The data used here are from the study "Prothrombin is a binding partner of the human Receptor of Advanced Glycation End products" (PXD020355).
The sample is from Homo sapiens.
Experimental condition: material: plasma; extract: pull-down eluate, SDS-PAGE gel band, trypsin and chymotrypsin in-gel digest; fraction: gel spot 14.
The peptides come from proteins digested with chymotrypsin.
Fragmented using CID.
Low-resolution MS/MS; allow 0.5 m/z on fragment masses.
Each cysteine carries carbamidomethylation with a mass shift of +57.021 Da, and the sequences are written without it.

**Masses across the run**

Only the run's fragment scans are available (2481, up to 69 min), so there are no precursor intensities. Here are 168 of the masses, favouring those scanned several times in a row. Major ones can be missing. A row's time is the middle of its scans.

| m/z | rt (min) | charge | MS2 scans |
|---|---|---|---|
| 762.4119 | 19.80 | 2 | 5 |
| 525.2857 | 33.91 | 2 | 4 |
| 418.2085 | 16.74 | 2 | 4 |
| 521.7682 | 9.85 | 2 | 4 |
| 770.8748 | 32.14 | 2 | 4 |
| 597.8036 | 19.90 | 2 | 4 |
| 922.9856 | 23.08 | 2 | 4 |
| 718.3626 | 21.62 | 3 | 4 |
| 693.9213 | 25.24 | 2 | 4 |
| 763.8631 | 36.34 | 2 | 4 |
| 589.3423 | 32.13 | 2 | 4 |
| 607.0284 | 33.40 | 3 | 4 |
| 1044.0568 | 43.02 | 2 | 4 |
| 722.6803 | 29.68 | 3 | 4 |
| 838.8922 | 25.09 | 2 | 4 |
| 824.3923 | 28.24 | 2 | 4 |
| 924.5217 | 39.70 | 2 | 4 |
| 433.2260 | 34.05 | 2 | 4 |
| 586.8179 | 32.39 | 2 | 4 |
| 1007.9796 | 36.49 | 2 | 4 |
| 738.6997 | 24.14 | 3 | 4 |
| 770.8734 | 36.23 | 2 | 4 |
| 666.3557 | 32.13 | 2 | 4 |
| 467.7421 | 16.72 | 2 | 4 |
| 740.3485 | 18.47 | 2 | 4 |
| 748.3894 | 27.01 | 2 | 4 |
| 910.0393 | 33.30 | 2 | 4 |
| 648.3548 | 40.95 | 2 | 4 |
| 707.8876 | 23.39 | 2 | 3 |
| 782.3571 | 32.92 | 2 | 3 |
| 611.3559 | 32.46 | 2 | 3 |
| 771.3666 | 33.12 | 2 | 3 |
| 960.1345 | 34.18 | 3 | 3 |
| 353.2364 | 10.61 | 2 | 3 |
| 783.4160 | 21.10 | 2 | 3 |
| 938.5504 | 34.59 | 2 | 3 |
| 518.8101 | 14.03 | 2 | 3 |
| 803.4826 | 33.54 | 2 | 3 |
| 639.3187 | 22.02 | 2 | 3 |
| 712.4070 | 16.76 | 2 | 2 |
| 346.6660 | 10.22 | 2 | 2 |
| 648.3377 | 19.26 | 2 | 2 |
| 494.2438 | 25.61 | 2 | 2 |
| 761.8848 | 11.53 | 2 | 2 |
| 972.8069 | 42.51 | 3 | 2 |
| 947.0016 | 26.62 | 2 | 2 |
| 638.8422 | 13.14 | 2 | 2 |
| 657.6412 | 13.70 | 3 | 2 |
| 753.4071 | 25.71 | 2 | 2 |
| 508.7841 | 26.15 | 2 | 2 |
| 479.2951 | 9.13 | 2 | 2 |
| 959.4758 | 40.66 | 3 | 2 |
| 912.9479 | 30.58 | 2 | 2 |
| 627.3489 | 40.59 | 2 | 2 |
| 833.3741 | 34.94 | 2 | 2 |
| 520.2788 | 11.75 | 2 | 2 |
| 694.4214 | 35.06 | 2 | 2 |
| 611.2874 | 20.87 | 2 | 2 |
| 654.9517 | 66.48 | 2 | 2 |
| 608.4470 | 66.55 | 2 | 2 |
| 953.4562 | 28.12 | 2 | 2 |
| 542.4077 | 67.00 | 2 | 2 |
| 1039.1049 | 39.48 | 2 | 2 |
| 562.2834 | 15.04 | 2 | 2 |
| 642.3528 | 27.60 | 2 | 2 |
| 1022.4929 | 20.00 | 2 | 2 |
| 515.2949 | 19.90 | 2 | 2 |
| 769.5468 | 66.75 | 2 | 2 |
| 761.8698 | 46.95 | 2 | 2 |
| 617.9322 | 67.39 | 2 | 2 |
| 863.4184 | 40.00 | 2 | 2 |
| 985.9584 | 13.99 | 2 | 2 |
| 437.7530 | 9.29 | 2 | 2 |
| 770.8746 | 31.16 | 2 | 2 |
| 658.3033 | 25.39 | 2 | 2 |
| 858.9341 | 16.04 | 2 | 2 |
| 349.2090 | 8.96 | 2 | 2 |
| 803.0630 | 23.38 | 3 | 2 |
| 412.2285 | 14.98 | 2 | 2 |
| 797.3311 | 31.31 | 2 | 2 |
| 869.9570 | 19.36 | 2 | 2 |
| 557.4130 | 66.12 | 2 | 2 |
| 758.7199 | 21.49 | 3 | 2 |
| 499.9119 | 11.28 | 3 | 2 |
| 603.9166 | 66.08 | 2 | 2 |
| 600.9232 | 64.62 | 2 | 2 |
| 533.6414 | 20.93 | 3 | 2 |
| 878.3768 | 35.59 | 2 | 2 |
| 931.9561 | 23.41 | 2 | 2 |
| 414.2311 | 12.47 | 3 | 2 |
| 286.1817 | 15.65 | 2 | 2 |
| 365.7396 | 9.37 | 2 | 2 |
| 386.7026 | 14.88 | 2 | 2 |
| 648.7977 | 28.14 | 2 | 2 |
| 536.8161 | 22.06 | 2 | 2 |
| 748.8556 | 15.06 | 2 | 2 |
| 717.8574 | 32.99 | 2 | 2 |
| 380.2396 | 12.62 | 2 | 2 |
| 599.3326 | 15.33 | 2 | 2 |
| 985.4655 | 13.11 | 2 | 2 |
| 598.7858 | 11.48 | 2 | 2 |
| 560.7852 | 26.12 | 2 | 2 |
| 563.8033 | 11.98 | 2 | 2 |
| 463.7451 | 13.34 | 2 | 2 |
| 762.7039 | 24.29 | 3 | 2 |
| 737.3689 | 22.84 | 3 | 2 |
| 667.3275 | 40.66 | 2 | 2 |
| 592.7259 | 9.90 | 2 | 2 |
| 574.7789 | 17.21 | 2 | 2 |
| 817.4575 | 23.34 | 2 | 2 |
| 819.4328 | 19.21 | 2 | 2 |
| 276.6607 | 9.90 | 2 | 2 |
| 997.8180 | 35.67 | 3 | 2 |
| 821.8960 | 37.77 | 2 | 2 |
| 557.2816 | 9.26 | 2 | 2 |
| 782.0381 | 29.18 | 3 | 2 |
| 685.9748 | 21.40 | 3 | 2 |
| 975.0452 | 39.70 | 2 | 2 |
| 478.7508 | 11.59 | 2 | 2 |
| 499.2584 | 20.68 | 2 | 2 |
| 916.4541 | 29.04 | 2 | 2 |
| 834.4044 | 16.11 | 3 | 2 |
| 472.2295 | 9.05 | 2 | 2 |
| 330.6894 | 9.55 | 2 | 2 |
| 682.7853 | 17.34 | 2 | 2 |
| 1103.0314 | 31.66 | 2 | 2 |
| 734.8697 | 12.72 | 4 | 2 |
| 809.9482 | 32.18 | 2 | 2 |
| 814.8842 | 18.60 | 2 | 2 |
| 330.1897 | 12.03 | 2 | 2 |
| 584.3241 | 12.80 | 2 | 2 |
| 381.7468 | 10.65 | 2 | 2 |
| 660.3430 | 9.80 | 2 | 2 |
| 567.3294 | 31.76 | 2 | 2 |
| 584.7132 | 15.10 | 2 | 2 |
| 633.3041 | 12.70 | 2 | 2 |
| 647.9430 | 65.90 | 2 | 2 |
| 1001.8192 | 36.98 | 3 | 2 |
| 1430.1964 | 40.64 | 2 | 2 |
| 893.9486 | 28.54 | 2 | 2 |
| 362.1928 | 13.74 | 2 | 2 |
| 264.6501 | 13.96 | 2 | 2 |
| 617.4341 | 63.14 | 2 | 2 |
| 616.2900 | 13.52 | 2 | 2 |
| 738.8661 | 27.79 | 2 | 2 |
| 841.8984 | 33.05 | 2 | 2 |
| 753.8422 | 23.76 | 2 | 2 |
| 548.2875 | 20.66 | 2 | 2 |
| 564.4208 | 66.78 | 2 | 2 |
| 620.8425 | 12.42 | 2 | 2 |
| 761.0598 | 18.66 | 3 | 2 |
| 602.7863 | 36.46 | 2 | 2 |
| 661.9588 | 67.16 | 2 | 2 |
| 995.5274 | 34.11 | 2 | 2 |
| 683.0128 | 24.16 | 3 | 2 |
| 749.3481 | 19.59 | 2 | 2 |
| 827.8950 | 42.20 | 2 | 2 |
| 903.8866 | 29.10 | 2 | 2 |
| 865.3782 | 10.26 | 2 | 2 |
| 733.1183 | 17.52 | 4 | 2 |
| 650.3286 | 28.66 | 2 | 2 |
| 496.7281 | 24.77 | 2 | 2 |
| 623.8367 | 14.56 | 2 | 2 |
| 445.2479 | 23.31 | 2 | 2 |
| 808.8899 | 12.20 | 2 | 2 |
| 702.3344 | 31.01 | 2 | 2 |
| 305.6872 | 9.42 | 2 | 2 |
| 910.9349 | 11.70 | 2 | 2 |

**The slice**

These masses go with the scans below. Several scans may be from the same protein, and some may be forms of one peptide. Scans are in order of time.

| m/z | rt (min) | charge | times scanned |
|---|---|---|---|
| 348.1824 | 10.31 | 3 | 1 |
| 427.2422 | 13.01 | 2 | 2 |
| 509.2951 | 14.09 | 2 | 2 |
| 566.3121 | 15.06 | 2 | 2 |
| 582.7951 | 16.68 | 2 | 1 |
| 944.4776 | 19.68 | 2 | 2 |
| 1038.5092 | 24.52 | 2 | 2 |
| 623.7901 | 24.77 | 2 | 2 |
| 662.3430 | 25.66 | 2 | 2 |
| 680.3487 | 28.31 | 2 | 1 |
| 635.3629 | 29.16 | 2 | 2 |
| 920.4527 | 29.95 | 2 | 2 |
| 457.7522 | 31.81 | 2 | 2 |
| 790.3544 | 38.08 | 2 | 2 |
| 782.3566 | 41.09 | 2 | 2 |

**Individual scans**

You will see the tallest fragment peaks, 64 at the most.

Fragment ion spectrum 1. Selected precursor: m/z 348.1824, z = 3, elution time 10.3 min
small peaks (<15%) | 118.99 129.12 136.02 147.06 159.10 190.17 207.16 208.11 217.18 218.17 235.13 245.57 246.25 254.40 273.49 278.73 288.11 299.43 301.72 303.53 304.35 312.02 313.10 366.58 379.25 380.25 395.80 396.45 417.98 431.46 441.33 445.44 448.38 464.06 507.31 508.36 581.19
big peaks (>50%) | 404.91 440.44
Hits:
- YADSVKGRF (almost certain)
Assigned peaks: y3 +GRF at 379.25; y4 +K at 507.31; y4++ at 254.40; y7++ +DSV at 404.91; y8++ +A at 440.44; b2 +YA at 235.13; y7-H2O++ at 395.80; a2 at 207.16; imm(Y) at 136.02; y3 isotope at 380.25

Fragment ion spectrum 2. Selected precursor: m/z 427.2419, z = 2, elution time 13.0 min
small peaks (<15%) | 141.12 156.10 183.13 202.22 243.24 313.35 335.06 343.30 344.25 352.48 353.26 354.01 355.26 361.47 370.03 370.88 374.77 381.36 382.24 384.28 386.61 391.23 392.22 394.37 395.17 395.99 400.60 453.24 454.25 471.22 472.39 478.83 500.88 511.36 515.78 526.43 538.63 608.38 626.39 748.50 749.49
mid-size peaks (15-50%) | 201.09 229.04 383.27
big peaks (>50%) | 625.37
Hits:
- DINKPGPL (almost certain)
Assigned peaks: y4 at 383.27; y5 +K at 511.36; y6 +N at 625.37; y7++ +I at 370.03; b3 +DIN at 343.30; b4 +K at 471.22; a2 at 201.09; b2 or y2 at 229.04; y4 isotope at 384.28; b4 isotope at 472.39; y6 isotope at 626.39

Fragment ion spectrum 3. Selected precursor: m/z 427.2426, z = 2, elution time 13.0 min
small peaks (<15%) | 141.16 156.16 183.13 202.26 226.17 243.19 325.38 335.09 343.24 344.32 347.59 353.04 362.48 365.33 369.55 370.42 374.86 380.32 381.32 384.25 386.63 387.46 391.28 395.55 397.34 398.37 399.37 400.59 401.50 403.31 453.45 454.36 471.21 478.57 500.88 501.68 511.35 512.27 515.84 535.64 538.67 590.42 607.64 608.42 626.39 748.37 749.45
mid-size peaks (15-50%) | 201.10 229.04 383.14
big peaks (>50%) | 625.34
Same precursor as scan 2 and at about the same time. The peaks in common include scan 2's b3, b4, y4, y5 and y6.
Hits:
- DINKPGPL (almost certain)
Assigned peaks: y4 at 383.14; y5 +K at 511.35; y6 +N at 625.34; b3 +DIN at 343.24; b4 +K at 471.21; a2 at 201.10; b2 or y2 at 229.04; y4 isotope at 384.25; y5 isotope at 512.27; y6 isotope at 626.39

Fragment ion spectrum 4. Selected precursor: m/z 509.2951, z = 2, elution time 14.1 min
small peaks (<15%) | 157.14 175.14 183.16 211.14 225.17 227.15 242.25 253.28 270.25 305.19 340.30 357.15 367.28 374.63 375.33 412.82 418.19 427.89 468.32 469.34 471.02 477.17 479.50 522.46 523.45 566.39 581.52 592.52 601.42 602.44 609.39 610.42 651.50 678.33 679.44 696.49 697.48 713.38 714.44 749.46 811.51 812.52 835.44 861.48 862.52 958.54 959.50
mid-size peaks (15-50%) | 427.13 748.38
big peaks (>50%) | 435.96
Hits:
- RLPEISRF (almost certain)
Assigned peaks: y4 at 522.46; y6 +PE at 748.38; y7 +L at 861.48; b2 +RL at 270.25; b5 +PEI at 609.39; b6 +S at 696.49; b7++ +R at 427.13; b2-NH3 at 253.28; b6-H2O at 678.33; a2 at 242.25; a4 at 468.32; y4 isotope at 523.45; b5 isotope at 610.42; b6 isotope at 697.48; y6 isotope at 749.46; y7 isotope at 862.52

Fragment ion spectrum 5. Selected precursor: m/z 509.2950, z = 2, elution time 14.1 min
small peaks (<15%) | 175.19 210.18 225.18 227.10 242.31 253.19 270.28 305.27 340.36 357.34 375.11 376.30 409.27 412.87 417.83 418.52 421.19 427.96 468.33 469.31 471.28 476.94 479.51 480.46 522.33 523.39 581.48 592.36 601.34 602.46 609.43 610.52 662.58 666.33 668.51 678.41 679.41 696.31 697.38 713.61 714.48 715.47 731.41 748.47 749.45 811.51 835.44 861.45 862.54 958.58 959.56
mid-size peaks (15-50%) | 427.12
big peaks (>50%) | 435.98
The same precursor as scan 4 and at about the same time. Recurring here: that scan's b2, b5, b6, b7++, y4, y6 and y7.
Hits:
- RLPEISRF (almost certain)
Assigned peaks: y4 at 522.33; y6 +PE at 748.47; y7 +L at 861.45; b2 +RL at 270.28; b5 +PEI at 609.43; b6 +S at 696.31; b7++ +R at 427.12; b2-NH3 at 253.19; b6-H2O at 678.41; a2 at 242.31; a4 at 468.33; y4 isotope at 523.39; b5 isotope at 610.52; b6 isotope at 697.38; y6 isotope at 749.45; y7 isotope at 862.54

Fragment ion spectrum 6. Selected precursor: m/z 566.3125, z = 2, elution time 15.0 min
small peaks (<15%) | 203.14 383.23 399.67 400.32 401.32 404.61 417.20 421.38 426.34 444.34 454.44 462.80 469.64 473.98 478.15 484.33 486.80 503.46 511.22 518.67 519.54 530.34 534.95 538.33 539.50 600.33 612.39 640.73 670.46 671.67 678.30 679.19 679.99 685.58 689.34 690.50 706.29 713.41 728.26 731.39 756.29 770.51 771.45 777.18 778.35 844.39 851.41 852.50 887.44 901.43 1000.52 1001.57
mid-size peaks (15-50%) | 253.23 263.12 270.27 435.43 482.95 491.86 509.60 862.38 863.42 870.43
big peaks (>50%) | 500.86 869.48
Hits:
- IRPSTGTGVML (almost certain)
Assigned peaks: y2 +ML at 263.12; y7 at 678.30; y9 +PS at 862.38; y10++ +R at 509.60; b2 +IR at 270.27; b6 at 612.39; b7 +T at 713.41; b8 +G at 770.51; b9 +V at 869.48; b9++ at 435.43; y9-H2O at 844.39; b2-NH3 at 253.23; b5-NH3 at 538.33; b9-H2O at 851.41; b10-H2O++ at 491.86; a4 or b9-H2O++ at 426.34; b10++ or y10-H2O++ at 500.86; b8 isotope at 771.45; y9 isotope at 863.42; b9 isotope at 870.43

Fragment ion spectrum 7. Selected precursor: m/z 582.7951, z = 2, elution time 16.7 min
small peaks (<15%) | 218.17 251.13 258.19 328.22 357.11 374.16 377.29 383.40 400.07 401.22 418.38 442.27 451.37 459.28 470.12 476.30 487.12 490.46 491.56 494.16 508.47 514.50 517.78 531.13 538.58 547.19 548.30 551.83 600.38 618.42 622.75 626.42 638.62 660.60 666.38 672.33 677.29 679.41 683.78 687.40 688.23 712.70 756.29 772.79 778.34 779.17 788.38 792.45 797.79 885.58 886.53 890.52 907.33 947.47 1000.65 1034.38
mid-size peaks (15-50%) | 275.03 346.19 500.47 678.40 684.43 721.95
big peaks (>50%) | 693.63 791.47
Hits:
- CGGVIIRENF (almost certain)
Assigned peaks: y5 at 678.40; y6 +I at 791.47; y7 +V at 890.52; y8 +G at 947.47; b2 +CG at 218.17; b3 +G at 275.03; b4 +V at 374.16; b5 +I at 487.12; b6 +I at 600.38; b7 +R at 756.29; b8 +E at 885.58; b9++ +N at 500.47; y4-H2O at 547.19; y4-NH3 at 548.30; a4 at 346.19; y5 isotope at 679.41; y6 isotope at 792.45

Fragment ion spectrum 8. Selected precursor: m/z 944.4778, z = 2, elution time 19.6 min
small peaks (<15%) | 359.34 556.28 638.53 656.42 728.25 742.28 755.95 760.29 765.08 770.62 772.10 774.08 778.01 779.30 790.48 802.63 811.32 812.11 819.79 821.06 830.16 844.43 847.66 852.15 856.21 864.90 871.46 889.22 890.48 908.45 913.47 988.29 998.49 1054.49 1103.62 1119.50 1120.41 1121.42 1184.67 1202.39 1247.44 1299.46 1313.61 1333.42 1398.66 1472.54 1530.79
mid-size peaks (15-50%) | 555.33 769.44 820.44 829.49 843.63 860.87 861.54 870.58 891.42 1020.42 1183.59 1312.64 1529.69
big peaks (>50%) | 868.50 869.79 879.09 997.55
Hits:
- TTRPVTLVEGEECGQVL (almost certain)
Assigned peaks: y8 at 891.42; y9 +E at 1020.42; y10 +V at 1119.50; y15++ at 843.63; b5 at 555.33; b6 +T at 656.42; b7 +L at 769.44; b8 +V at 868.50; b9 +E at 997.55; b10 +G at 1054.49; b11 +E at 1183.59; b12 +E at 1312.64; b13 +C at 1472.54; b15++ +GQ at 829.49; b16++ +V at 879.09; y3 or b3 at 359.34; y14 or b14 at 1529.69; b5 isotope at 556.28; b7 isotope at 770.62; b9 isotope at 998.49; y10 isotope at 1120.41; b11 isotope at 1184.67; b12 isotope at 1313.61

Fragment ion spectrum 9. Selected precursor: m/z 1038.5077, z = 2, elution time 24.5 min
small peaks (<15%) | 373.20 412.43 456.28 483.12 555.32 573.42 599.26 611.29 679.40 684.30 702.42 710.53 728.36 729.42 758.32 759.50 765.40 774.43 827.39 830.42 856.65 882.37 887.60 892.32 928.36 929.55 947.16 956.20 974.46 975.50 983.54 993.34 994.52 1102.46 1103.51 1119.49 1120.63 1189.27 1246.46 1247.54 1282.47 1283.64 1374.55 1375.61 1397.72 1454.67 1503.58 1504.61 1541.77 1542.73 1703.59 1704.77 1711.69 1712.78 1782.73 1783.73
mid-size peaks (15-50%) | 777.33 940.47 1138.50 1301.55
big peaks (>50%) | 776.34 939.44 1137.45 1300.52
Hits:
- CLVTVEKGSYYPGSGIAQF (almost certain)
Assigned peaks: y8 at 776.34; y9 +Y at 939.44; y10 +Y at 1102.46; y12 +GS at 1246.46; y13 +K at 1374.55; y14 +E at 1503.58; y16 +TV at 1703.59; b6 at 702.42; b7 +K at 830.42; b9 +GS at 974.46; b10 +Y at 1137.45; b11 +Y at 1300.52; b13 +PG at 1454.67; b14 +S at 1541.77; b16 +GI at 1711.69; b17 +A at 1782.73; y8-H2O at 758.32; b5-H2O at 555.32; b6-H2O at 684.30; b10-H2O at 1119.49; b11-H2O at 1282.47; b18++ or b9-H2O at 956.20; y8-H2O isotope at 759.50; y8 isotope at 777.33; y9 isotope at 940.47; b9 isotope at 975.50; y10 isotope at 1103.51; b10-H2O isotope at 1120.63; b10 isotope at 1138.50; y12 isotope at 1247.54; b11 isotope at 1301.55; y13 isotope at 1375.61; y14 isotope at 1504.61; b14 isotope at 1542.73; y16 isotope at 1704.77; b16 isotope at 1712.78; b17 isotope at 1783.73

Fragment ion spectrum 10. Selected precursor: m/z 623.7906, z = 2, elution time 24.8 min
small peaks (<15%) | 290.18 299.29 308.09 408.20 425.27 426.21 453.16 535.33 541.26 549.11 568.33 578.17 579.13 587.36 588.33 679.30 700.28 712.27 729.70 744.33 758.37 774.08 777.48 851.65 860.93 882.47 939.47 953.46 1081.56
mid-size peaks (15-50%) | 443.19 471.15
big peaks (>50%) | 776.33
Relative to scan 9, the neutral mass is about 829.43 Da lighter. The peaks in common include that scan's y8 and y9. Shifted by that mass: scan 9's b10 to 308.09 (b3 here), b11 to 471.15 (b4 here), b14 to 712.27 (b7 here), b16 to 882.47 (b9 here), b17 to 953.46 (b10 here).
Hits:
- GSYYPGSGIAQF (almost certain)
Assigned peaks: y5 at 535.33; y8 +PGS at 776.33; y9 +Y at 939.47; b3 +GSY at 308.09; b4 +Y at 471.15; b5 +P at 568.33; b7 +GS at 712.27; b9 +GI at 882.47; b10 +A at 953.46; b11 +Q at 1081.56; y8-H2O at 758.37; b3-H2O at 290.18; b4-H2O at 453.16; a4 at 443.19; y8 isotope at 777.48

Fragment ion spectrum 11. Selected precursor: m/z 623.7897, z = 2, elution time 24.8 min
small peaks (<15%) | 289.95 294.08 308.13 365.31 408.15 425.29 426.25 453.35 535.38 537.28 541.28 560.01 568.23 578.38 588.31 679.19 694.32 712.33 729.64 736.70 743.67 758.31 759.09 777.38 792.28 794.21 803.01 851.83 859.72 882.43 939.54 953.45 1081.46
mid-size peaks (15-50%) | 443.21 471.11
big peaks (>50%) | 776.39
Same precursor as scan 10 and at about the same time. The peaks in common include that scan's b5, b7, b9, b10, b11, y5, y8 and y9.
Hits:
- GSYYPGSGIAQF (almost certain)
Assigned peaks: y5 at 535.38; y8 +PGS at 776.39; y9 +Y at 939.54; b3 +GSY at 308.13; b4 +Y at 471.11; b5 +P at 568.23; b7 +GS at 712.33; b9 +GI at 882.43; b10 +A at 953.45; b11 +Q at 1081.46; y8-H2O at 758.31; b4-H2O at 453.35; a4 at 443.21; y8 isotope at 777.38

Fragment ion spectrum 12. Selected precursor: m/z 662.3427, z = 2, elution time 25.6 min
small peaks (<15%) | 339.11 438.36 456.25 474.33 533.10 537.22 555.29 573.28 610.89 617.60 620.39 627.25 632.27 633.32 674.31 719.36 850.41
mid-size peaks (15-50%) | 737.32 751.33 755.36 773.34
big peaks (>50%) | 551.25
Hits:
- SLSSVVTVPSSNF (highly likely)
Assigned peaks: y5 at 551.25; y7 +TV at 751.33; y8 +V at 850.41; b5 at 474.33; b6 +V at 573.28; b7 +T at 674.31; b8 +V at 773.34; y6-H2O at 632.27; b5-H2O at 456.25; b6-H2O at 555.29; b8-H2O at 755.36

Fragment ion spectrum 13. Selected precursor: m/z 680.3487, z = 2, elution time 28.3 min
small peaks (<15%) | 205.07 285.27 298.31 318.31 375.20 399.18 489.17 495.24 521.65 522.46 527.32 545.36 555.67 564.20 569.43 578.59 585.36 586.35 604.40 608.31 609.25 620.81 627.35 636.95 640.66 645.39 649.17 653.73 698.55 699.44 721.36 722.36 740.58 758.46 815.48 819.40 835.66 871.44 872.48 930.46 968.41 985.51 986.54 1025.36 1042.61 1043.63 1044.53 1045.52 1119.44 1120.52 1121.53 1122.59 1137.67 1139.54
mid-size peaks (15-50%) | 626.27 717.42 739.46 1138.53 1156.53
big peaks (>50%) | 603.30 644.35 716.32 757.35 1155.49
Hits:
- ITTGGDVINNGLW (almost certain)
Assigned peaks: y1 +W at 205.07; y2 +L at 318.31; y3 +G at 375.20; y4 +N at 489.17; y5 +N at 603.30; y6 +I at 716.32; y7 +V at 815.48; y8 +D at 930.46; y10 +GG at 1044.53; b6 at 545.36; b7 +V at 644.35; b8 +I at 757.35; b9 +N at 871.44; b10 +N at 985.51; b11 +G at 1042.61; b12 +L at 1155.49; b7-H2O at 626.27; b8-H2O at 739.46; b10-NH3 at 968.41; b12-H2O at 1137.67; b12-NH3 at 1138.53; y5 isotope at 604.40; b7-H2O isotope at 627.35; b7 isotope at 645.39; y6 isotope at 717.42; b8-H2O isotope at 740.58; b8 isotope at 758.46; b9 isotope at 872.48; b10 isotope at 986.54; b11 isotope at 1043.63; y10 isotope at 1045.52; b12-NH3 isotope at 1139.54; b12 isotope at 1156.53

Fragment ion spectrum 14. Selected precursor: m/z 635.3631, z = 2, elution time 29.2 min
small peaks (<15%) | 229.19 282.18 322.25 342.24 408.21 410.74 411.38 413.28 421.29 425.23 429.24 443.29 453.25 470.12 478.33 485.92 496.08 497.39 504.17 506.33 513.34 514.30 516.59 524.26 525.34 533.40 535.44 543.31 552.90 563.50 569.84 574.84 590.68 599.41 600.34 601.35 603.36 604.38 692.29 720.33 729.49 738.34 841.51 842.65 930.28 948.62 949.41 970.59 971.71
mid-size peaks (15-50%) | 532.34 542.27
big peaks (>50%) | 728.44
Hits:
- EAVELPVPIRF (almost certain)
Assigned peaks: y2 +RF at 322.25; y4 +PI at 532.34; y6 +PV at 728.44; y7 +L at 841.51; y8 +E at 970.59; b4 at 429.24; b5 +L at 542.27; b7 +PV at 738.34; b9 +PI at 948.62; b10++ +R at 552.90; b3-H2O at 282.18; b4-H2O at 411.38; b5-H2O at 524.26; b7-H2O at 720.33; b5-H2O isotope at 525.34; y4 isotope at 533.40; b5 isotope at 543.31; y6 isotope at 729.49; y7 isotope at 842.65; y8 isotope at 971.71

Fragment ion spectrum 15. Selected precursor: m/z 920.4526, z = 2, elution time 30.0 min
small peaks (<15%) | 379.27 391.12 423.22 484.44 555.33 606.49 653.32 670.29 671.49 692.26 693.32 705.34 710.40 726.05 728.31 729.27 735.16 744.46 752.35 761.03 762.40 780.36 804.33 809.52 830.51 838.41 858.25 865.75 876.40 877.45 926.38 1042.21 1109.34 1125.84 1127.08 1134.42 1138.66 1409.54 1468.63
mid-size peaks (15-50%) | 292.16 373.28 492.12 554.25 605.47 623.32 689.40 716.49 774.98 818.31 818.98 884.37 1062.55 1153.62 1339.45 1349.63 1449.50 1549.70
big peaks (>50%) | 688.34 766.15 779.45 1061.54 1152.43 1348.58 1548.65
Hits:
- CLVKDYFPEPVTVSW (almost certain)
Assigned peaks: y2 +SW at 292.16; y3 +V at 391.12; y4 +T at 492.12; y6 +PV at 688.34; y9 +FPE at 1061.54; y11 +DY at 1339.45; b3 +CLV at 373.28; b6 +KDY at 779.45; b7 +F at 926.38; b9 +PE at 1152.43; b11 +PV at 1348.58; b12 +T at 1449.50; b13 +V at 1548.65; b14++ +S at 818.31; y6-H2O at 670.29; b6-NH3 at 762.40; b9-H2O at 1134.42; b13++ or y13-H2O++ at 774.98; y6 isotope at 689.40; b6 isotope at 780.36; y9 isotope at 1062.55; b9 isotope at 1153.62; b11 isotope at 1349.63; b13 isotope at 1549.70

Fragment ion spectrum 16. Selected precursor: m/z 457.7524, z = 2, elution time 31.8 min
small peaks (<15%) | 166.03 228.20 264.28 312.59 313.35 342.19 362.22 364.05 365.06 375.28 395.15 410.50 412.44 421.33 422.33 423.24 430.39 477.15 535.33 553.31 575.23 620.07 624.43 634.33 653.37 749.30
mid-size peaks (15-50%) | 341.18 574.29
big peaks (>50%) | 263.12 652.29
Hits:
- LGGLPDVPF (almost certain)
Assigned peaks: y2 +PF at 263.12; y3 +V at 362.22; y5 +PD at 574.29; b3 +LGG at 228.20; b4 +L at 341.18; b6 +PD at 553.31; b7 +V at 652.29; b8 +P at 749.30; b6-H2O at 535.33; b7-H2O at 634.33; a4 at 313.35; a7 at 624.43; y5 isotope at 575.23; b7 isotope at 653.37

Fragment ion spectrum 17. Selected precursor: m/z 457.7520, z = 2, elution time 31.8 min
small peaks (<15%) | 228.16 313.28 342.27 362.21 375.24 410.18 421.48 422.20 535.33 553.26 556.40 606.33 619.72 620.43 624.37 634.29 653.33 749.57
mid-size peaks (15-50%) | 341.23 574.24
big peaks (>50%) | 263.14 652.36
The same precursor as scan 16 and at about the same time. The peaks in common include that scan's b3, b4, b6, b7, b8, y2, y3 and y5.
Hits:
- LGGLPDVPF (almost certain)
Assigned peaks: y2 +PF at 263.14; y3 +V at 362.21; y5 +PD at 574.24; b3 +LGG at 228.16; b4 +L at 341.23; b6 +PD at 553.26; b7 +V at 652.36; b8 +P at 749.57; b6-H2O at 535.33; b7-H2O at 634.29; a4 at 313.28; a5 at 410.18; a7 at 624.37; b7 isotope at 653.33

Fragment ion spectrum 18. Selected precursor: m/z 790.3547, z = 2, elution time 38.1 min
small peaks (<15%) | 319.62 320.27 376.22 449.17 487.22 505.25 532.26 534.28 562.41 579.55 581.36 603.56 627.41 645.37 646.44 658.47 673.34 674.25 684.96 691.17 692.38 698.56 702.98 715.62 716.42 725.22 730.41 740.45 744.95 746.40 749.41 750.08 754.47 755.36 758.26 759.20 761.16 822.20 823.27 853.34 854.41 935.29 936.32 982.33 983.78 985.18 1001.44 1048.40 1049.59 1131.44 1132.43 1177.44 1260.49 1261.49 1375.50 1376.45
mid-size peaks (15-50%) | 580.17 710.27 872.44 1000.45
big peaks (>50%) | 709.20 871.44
Hits:
- M[Oxidation]GPTELLIEMEDW (highly likely)
- MGP[Oxidation]TELLIEMEDW (less likely)
Assigned peaks (best match): y3 +EDW at 449.17; y4 +M at 580.17; y5 +E at 709.20; y6 +I at 822.20; y7 +L at 935.29; y8 +L at 1048.40; b5 at 532.26; b6 +L at 645.37; b7 +L at 758.26; b8 +I at 871.44; b9 +E at 1000.45; b10 +M at 1131.44; b11 +E at 1260.49; y5-H2O at 691.17; b8-H2O at 853.34; y4 isotope at 581.36; b6 isotope at 646.44; y5 isotope at 710.27; b7 isotope at 759.20; y6 isotope at 823.27; b8-H2O isotope at 854.41; b8 isotope at 872.44; y7 isotope at 936.32; b9 isotope at 1001.44; y8 isotope at 1049.59; b10 isotope at 1132.43; b11 isotope at 1261.49

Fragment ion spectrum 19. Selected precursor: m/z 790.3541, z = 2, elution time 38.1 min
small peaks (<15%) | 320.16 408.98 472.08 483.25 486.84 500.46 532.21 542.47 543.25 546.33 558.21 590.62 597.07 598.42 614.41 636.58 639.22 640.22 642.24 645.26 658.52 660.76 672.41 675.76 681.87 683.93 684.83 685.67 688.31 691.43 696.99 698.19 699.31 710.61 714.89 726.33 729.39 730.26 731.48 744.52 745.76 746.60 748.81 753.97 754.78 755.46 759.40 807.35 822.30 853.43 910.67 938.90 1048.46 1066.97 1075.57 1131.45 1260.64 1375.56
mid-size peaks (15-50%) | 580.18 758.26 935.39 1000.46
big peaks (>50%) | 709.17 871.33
Same precursor as scan 18 and at about the same time. The peaks in common include scan 18's b9, b10, b11, y4, y5, y6, y7 and y8.
Hits:
- M[Oxidation]GPTELLIEMEDW (highly likely)
Assigned peaks: y2 +DW at 320.16; y4 +ME at 580.18; y5 +E at 709.17; y6 +I at 822.30; y7 +L at 935.39; y8 +L at 1048.46; b5 at 532.21; b6 +L at 645.26; b7 +L at 758.26; b8 +I at 871.33; b9 +E at 1000.46; b10 +M at 1131.45; b11 +E at 1260.64; b8-H2O at 853.43; b7 isotope at 759.40

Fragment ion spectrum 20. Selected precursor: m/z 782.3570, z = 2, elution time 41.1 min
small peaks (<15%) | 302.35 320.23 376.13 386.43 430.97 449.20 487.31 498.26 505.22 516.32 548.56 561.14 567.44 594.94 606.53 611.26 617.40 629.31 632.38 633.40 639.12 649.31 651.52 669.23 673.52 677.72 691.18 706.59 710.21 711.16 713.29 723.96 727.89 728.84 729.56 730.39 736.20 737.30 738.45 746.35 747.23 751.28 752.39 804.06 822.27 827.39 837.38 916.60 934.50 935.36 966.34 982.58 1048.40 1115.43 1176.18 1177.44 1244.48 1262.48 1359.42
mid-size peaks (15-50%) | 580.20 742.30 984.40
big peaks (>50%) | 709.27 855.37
Relative to scan 19, this peptide measures about 15.99 Da lighter. Recurring here: scan 19's y2, y4, y5, y6, y7 and y8. Moved by the same mass: scan 19's b6 to 629.31, b7 to 742.30, b8 to 855.37, b9 to 984.40, b10 to 1115.43.
Hits:
- MGPTELLIEMEDW (almost certain)
Assigned peaks: y2 +DW at 320.23; y3 +E at 449.20; y4 +M at 580.20; y5 +E at 709.27; y6 +I at 822.27; y7 +L at 935.36; y8 +L at 1048.40; y9 +E at 1177.44; b6 at 629.31; b7 +L at 742.30; b8 +I at 855.37; b9 +E at 984.40; b10 +M at 1115.43; b11 +E at 1244.48; b12 +D at 1359.42; y5-H2O at 691.18; b8-H2O at 837.38; b9-H2O at 966.34; y5 isotope at 710.21

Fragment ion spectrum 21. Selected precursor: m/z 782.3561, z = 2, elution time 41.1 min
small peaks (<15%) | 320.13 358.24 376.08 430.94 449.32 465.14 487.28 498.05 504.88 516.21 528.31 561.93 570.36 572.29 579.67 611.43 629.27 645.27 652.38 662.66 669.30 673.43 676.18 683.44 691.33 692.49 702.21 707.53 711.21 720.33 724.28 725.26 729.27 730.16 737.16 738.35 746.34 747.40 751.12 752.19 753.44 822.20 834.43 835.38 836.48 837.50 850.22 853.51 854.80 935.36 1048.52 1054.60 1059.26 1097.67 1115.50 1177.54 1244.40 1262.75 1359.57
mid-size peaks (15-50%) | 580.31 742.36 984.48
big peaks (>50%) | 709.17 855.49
Same precursor as scan 20 and at about the same time. Shared peaks include that scan's b12, y2, y4, y5, y6, y7, y8 and y9.
Hits:
- MGPTELLIEMEDW (almost certain)
Assigned peaks: y2 +DW at 320.13; y4 +ME at 580.31; y5 +E at 709.17; y6 +I at 822.20; y7 +L at 935.36; y8 +L at 1048.52; y9 +E at 1177.54; b5 at 516.21; b6 +L at 629.27; b7 +L at 742.36; b8 +I at 855.49; b9 +E at 984.48; b10 +M at 1115.50; b12 +ED at 1359.57; y5-H2O at 691.33; b8-H2O at 837.50; y5-H2O isotope at 692.49

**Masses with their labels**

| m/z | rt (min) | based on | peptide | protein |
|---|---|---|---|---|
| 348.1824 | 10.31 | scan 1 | YADSVKGRF | Immunoglobulin alpha-2 heavy chain (P0DOX2) (or a close relative) |
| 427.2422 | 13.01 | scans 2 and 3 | DINKPGPL | PROS1 |
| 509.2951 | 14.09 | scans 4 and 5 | RLPEISRF | PROS1 |
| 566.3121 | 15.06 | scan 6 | IRPSTGTGVML | PROS1 |
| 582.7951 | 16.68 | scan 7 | CGGVIIRENF | PROZ |
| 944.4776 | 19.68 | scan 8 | TTRPVTLVEGEECGQVL | PROZ |
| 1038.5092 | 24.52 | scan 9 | CLVTVEKGSYYPGSGIAQF | PROS1 |
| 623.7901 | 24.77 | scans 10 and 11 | GSYYPGSGIAQF | PROS1 |
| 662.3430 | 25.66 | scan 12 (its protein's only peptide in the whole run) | SLSSVVTVPSSNF | IGHG2 (rests on one peptide) |
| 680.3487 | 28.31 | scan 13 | ITTGGDVINNGLW | PROS1 |
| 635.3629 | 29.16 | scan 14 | EAVELPVPIRF | SLC4A1 |
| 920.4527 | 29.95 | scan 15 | CLVKDYFPEPVTVSW | Immunoglobulin gamma-1 heavy chain (P0DOX5) (or a close relative) |
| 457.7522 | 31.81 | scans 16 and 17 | LGGLPDVPF | PROS1 |
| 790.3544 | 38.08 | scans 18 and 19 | M[Oxidation]GPTELLIEMEDW | FGB |
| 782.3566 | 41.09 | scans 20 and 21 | MGPTELLIEMEDW | FGB |

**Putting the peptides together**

- Scans 2, 3, 4, 5, 6, 9, 10, 11, 13, 16 and 17: 7 peptides of Vitamin K-dependent protein S (PROS1, P07225). These scans cover residues 316-323, 371-383, 406-413, 475-493, 514-524 and 619-627 of its 676 residues.
- Scans 7 and 8: 2 peptides of Vitamin K-dependent protein Z (PROZ, P22891). These scans cover residues 203-212 and 315-331 of its 400 residues.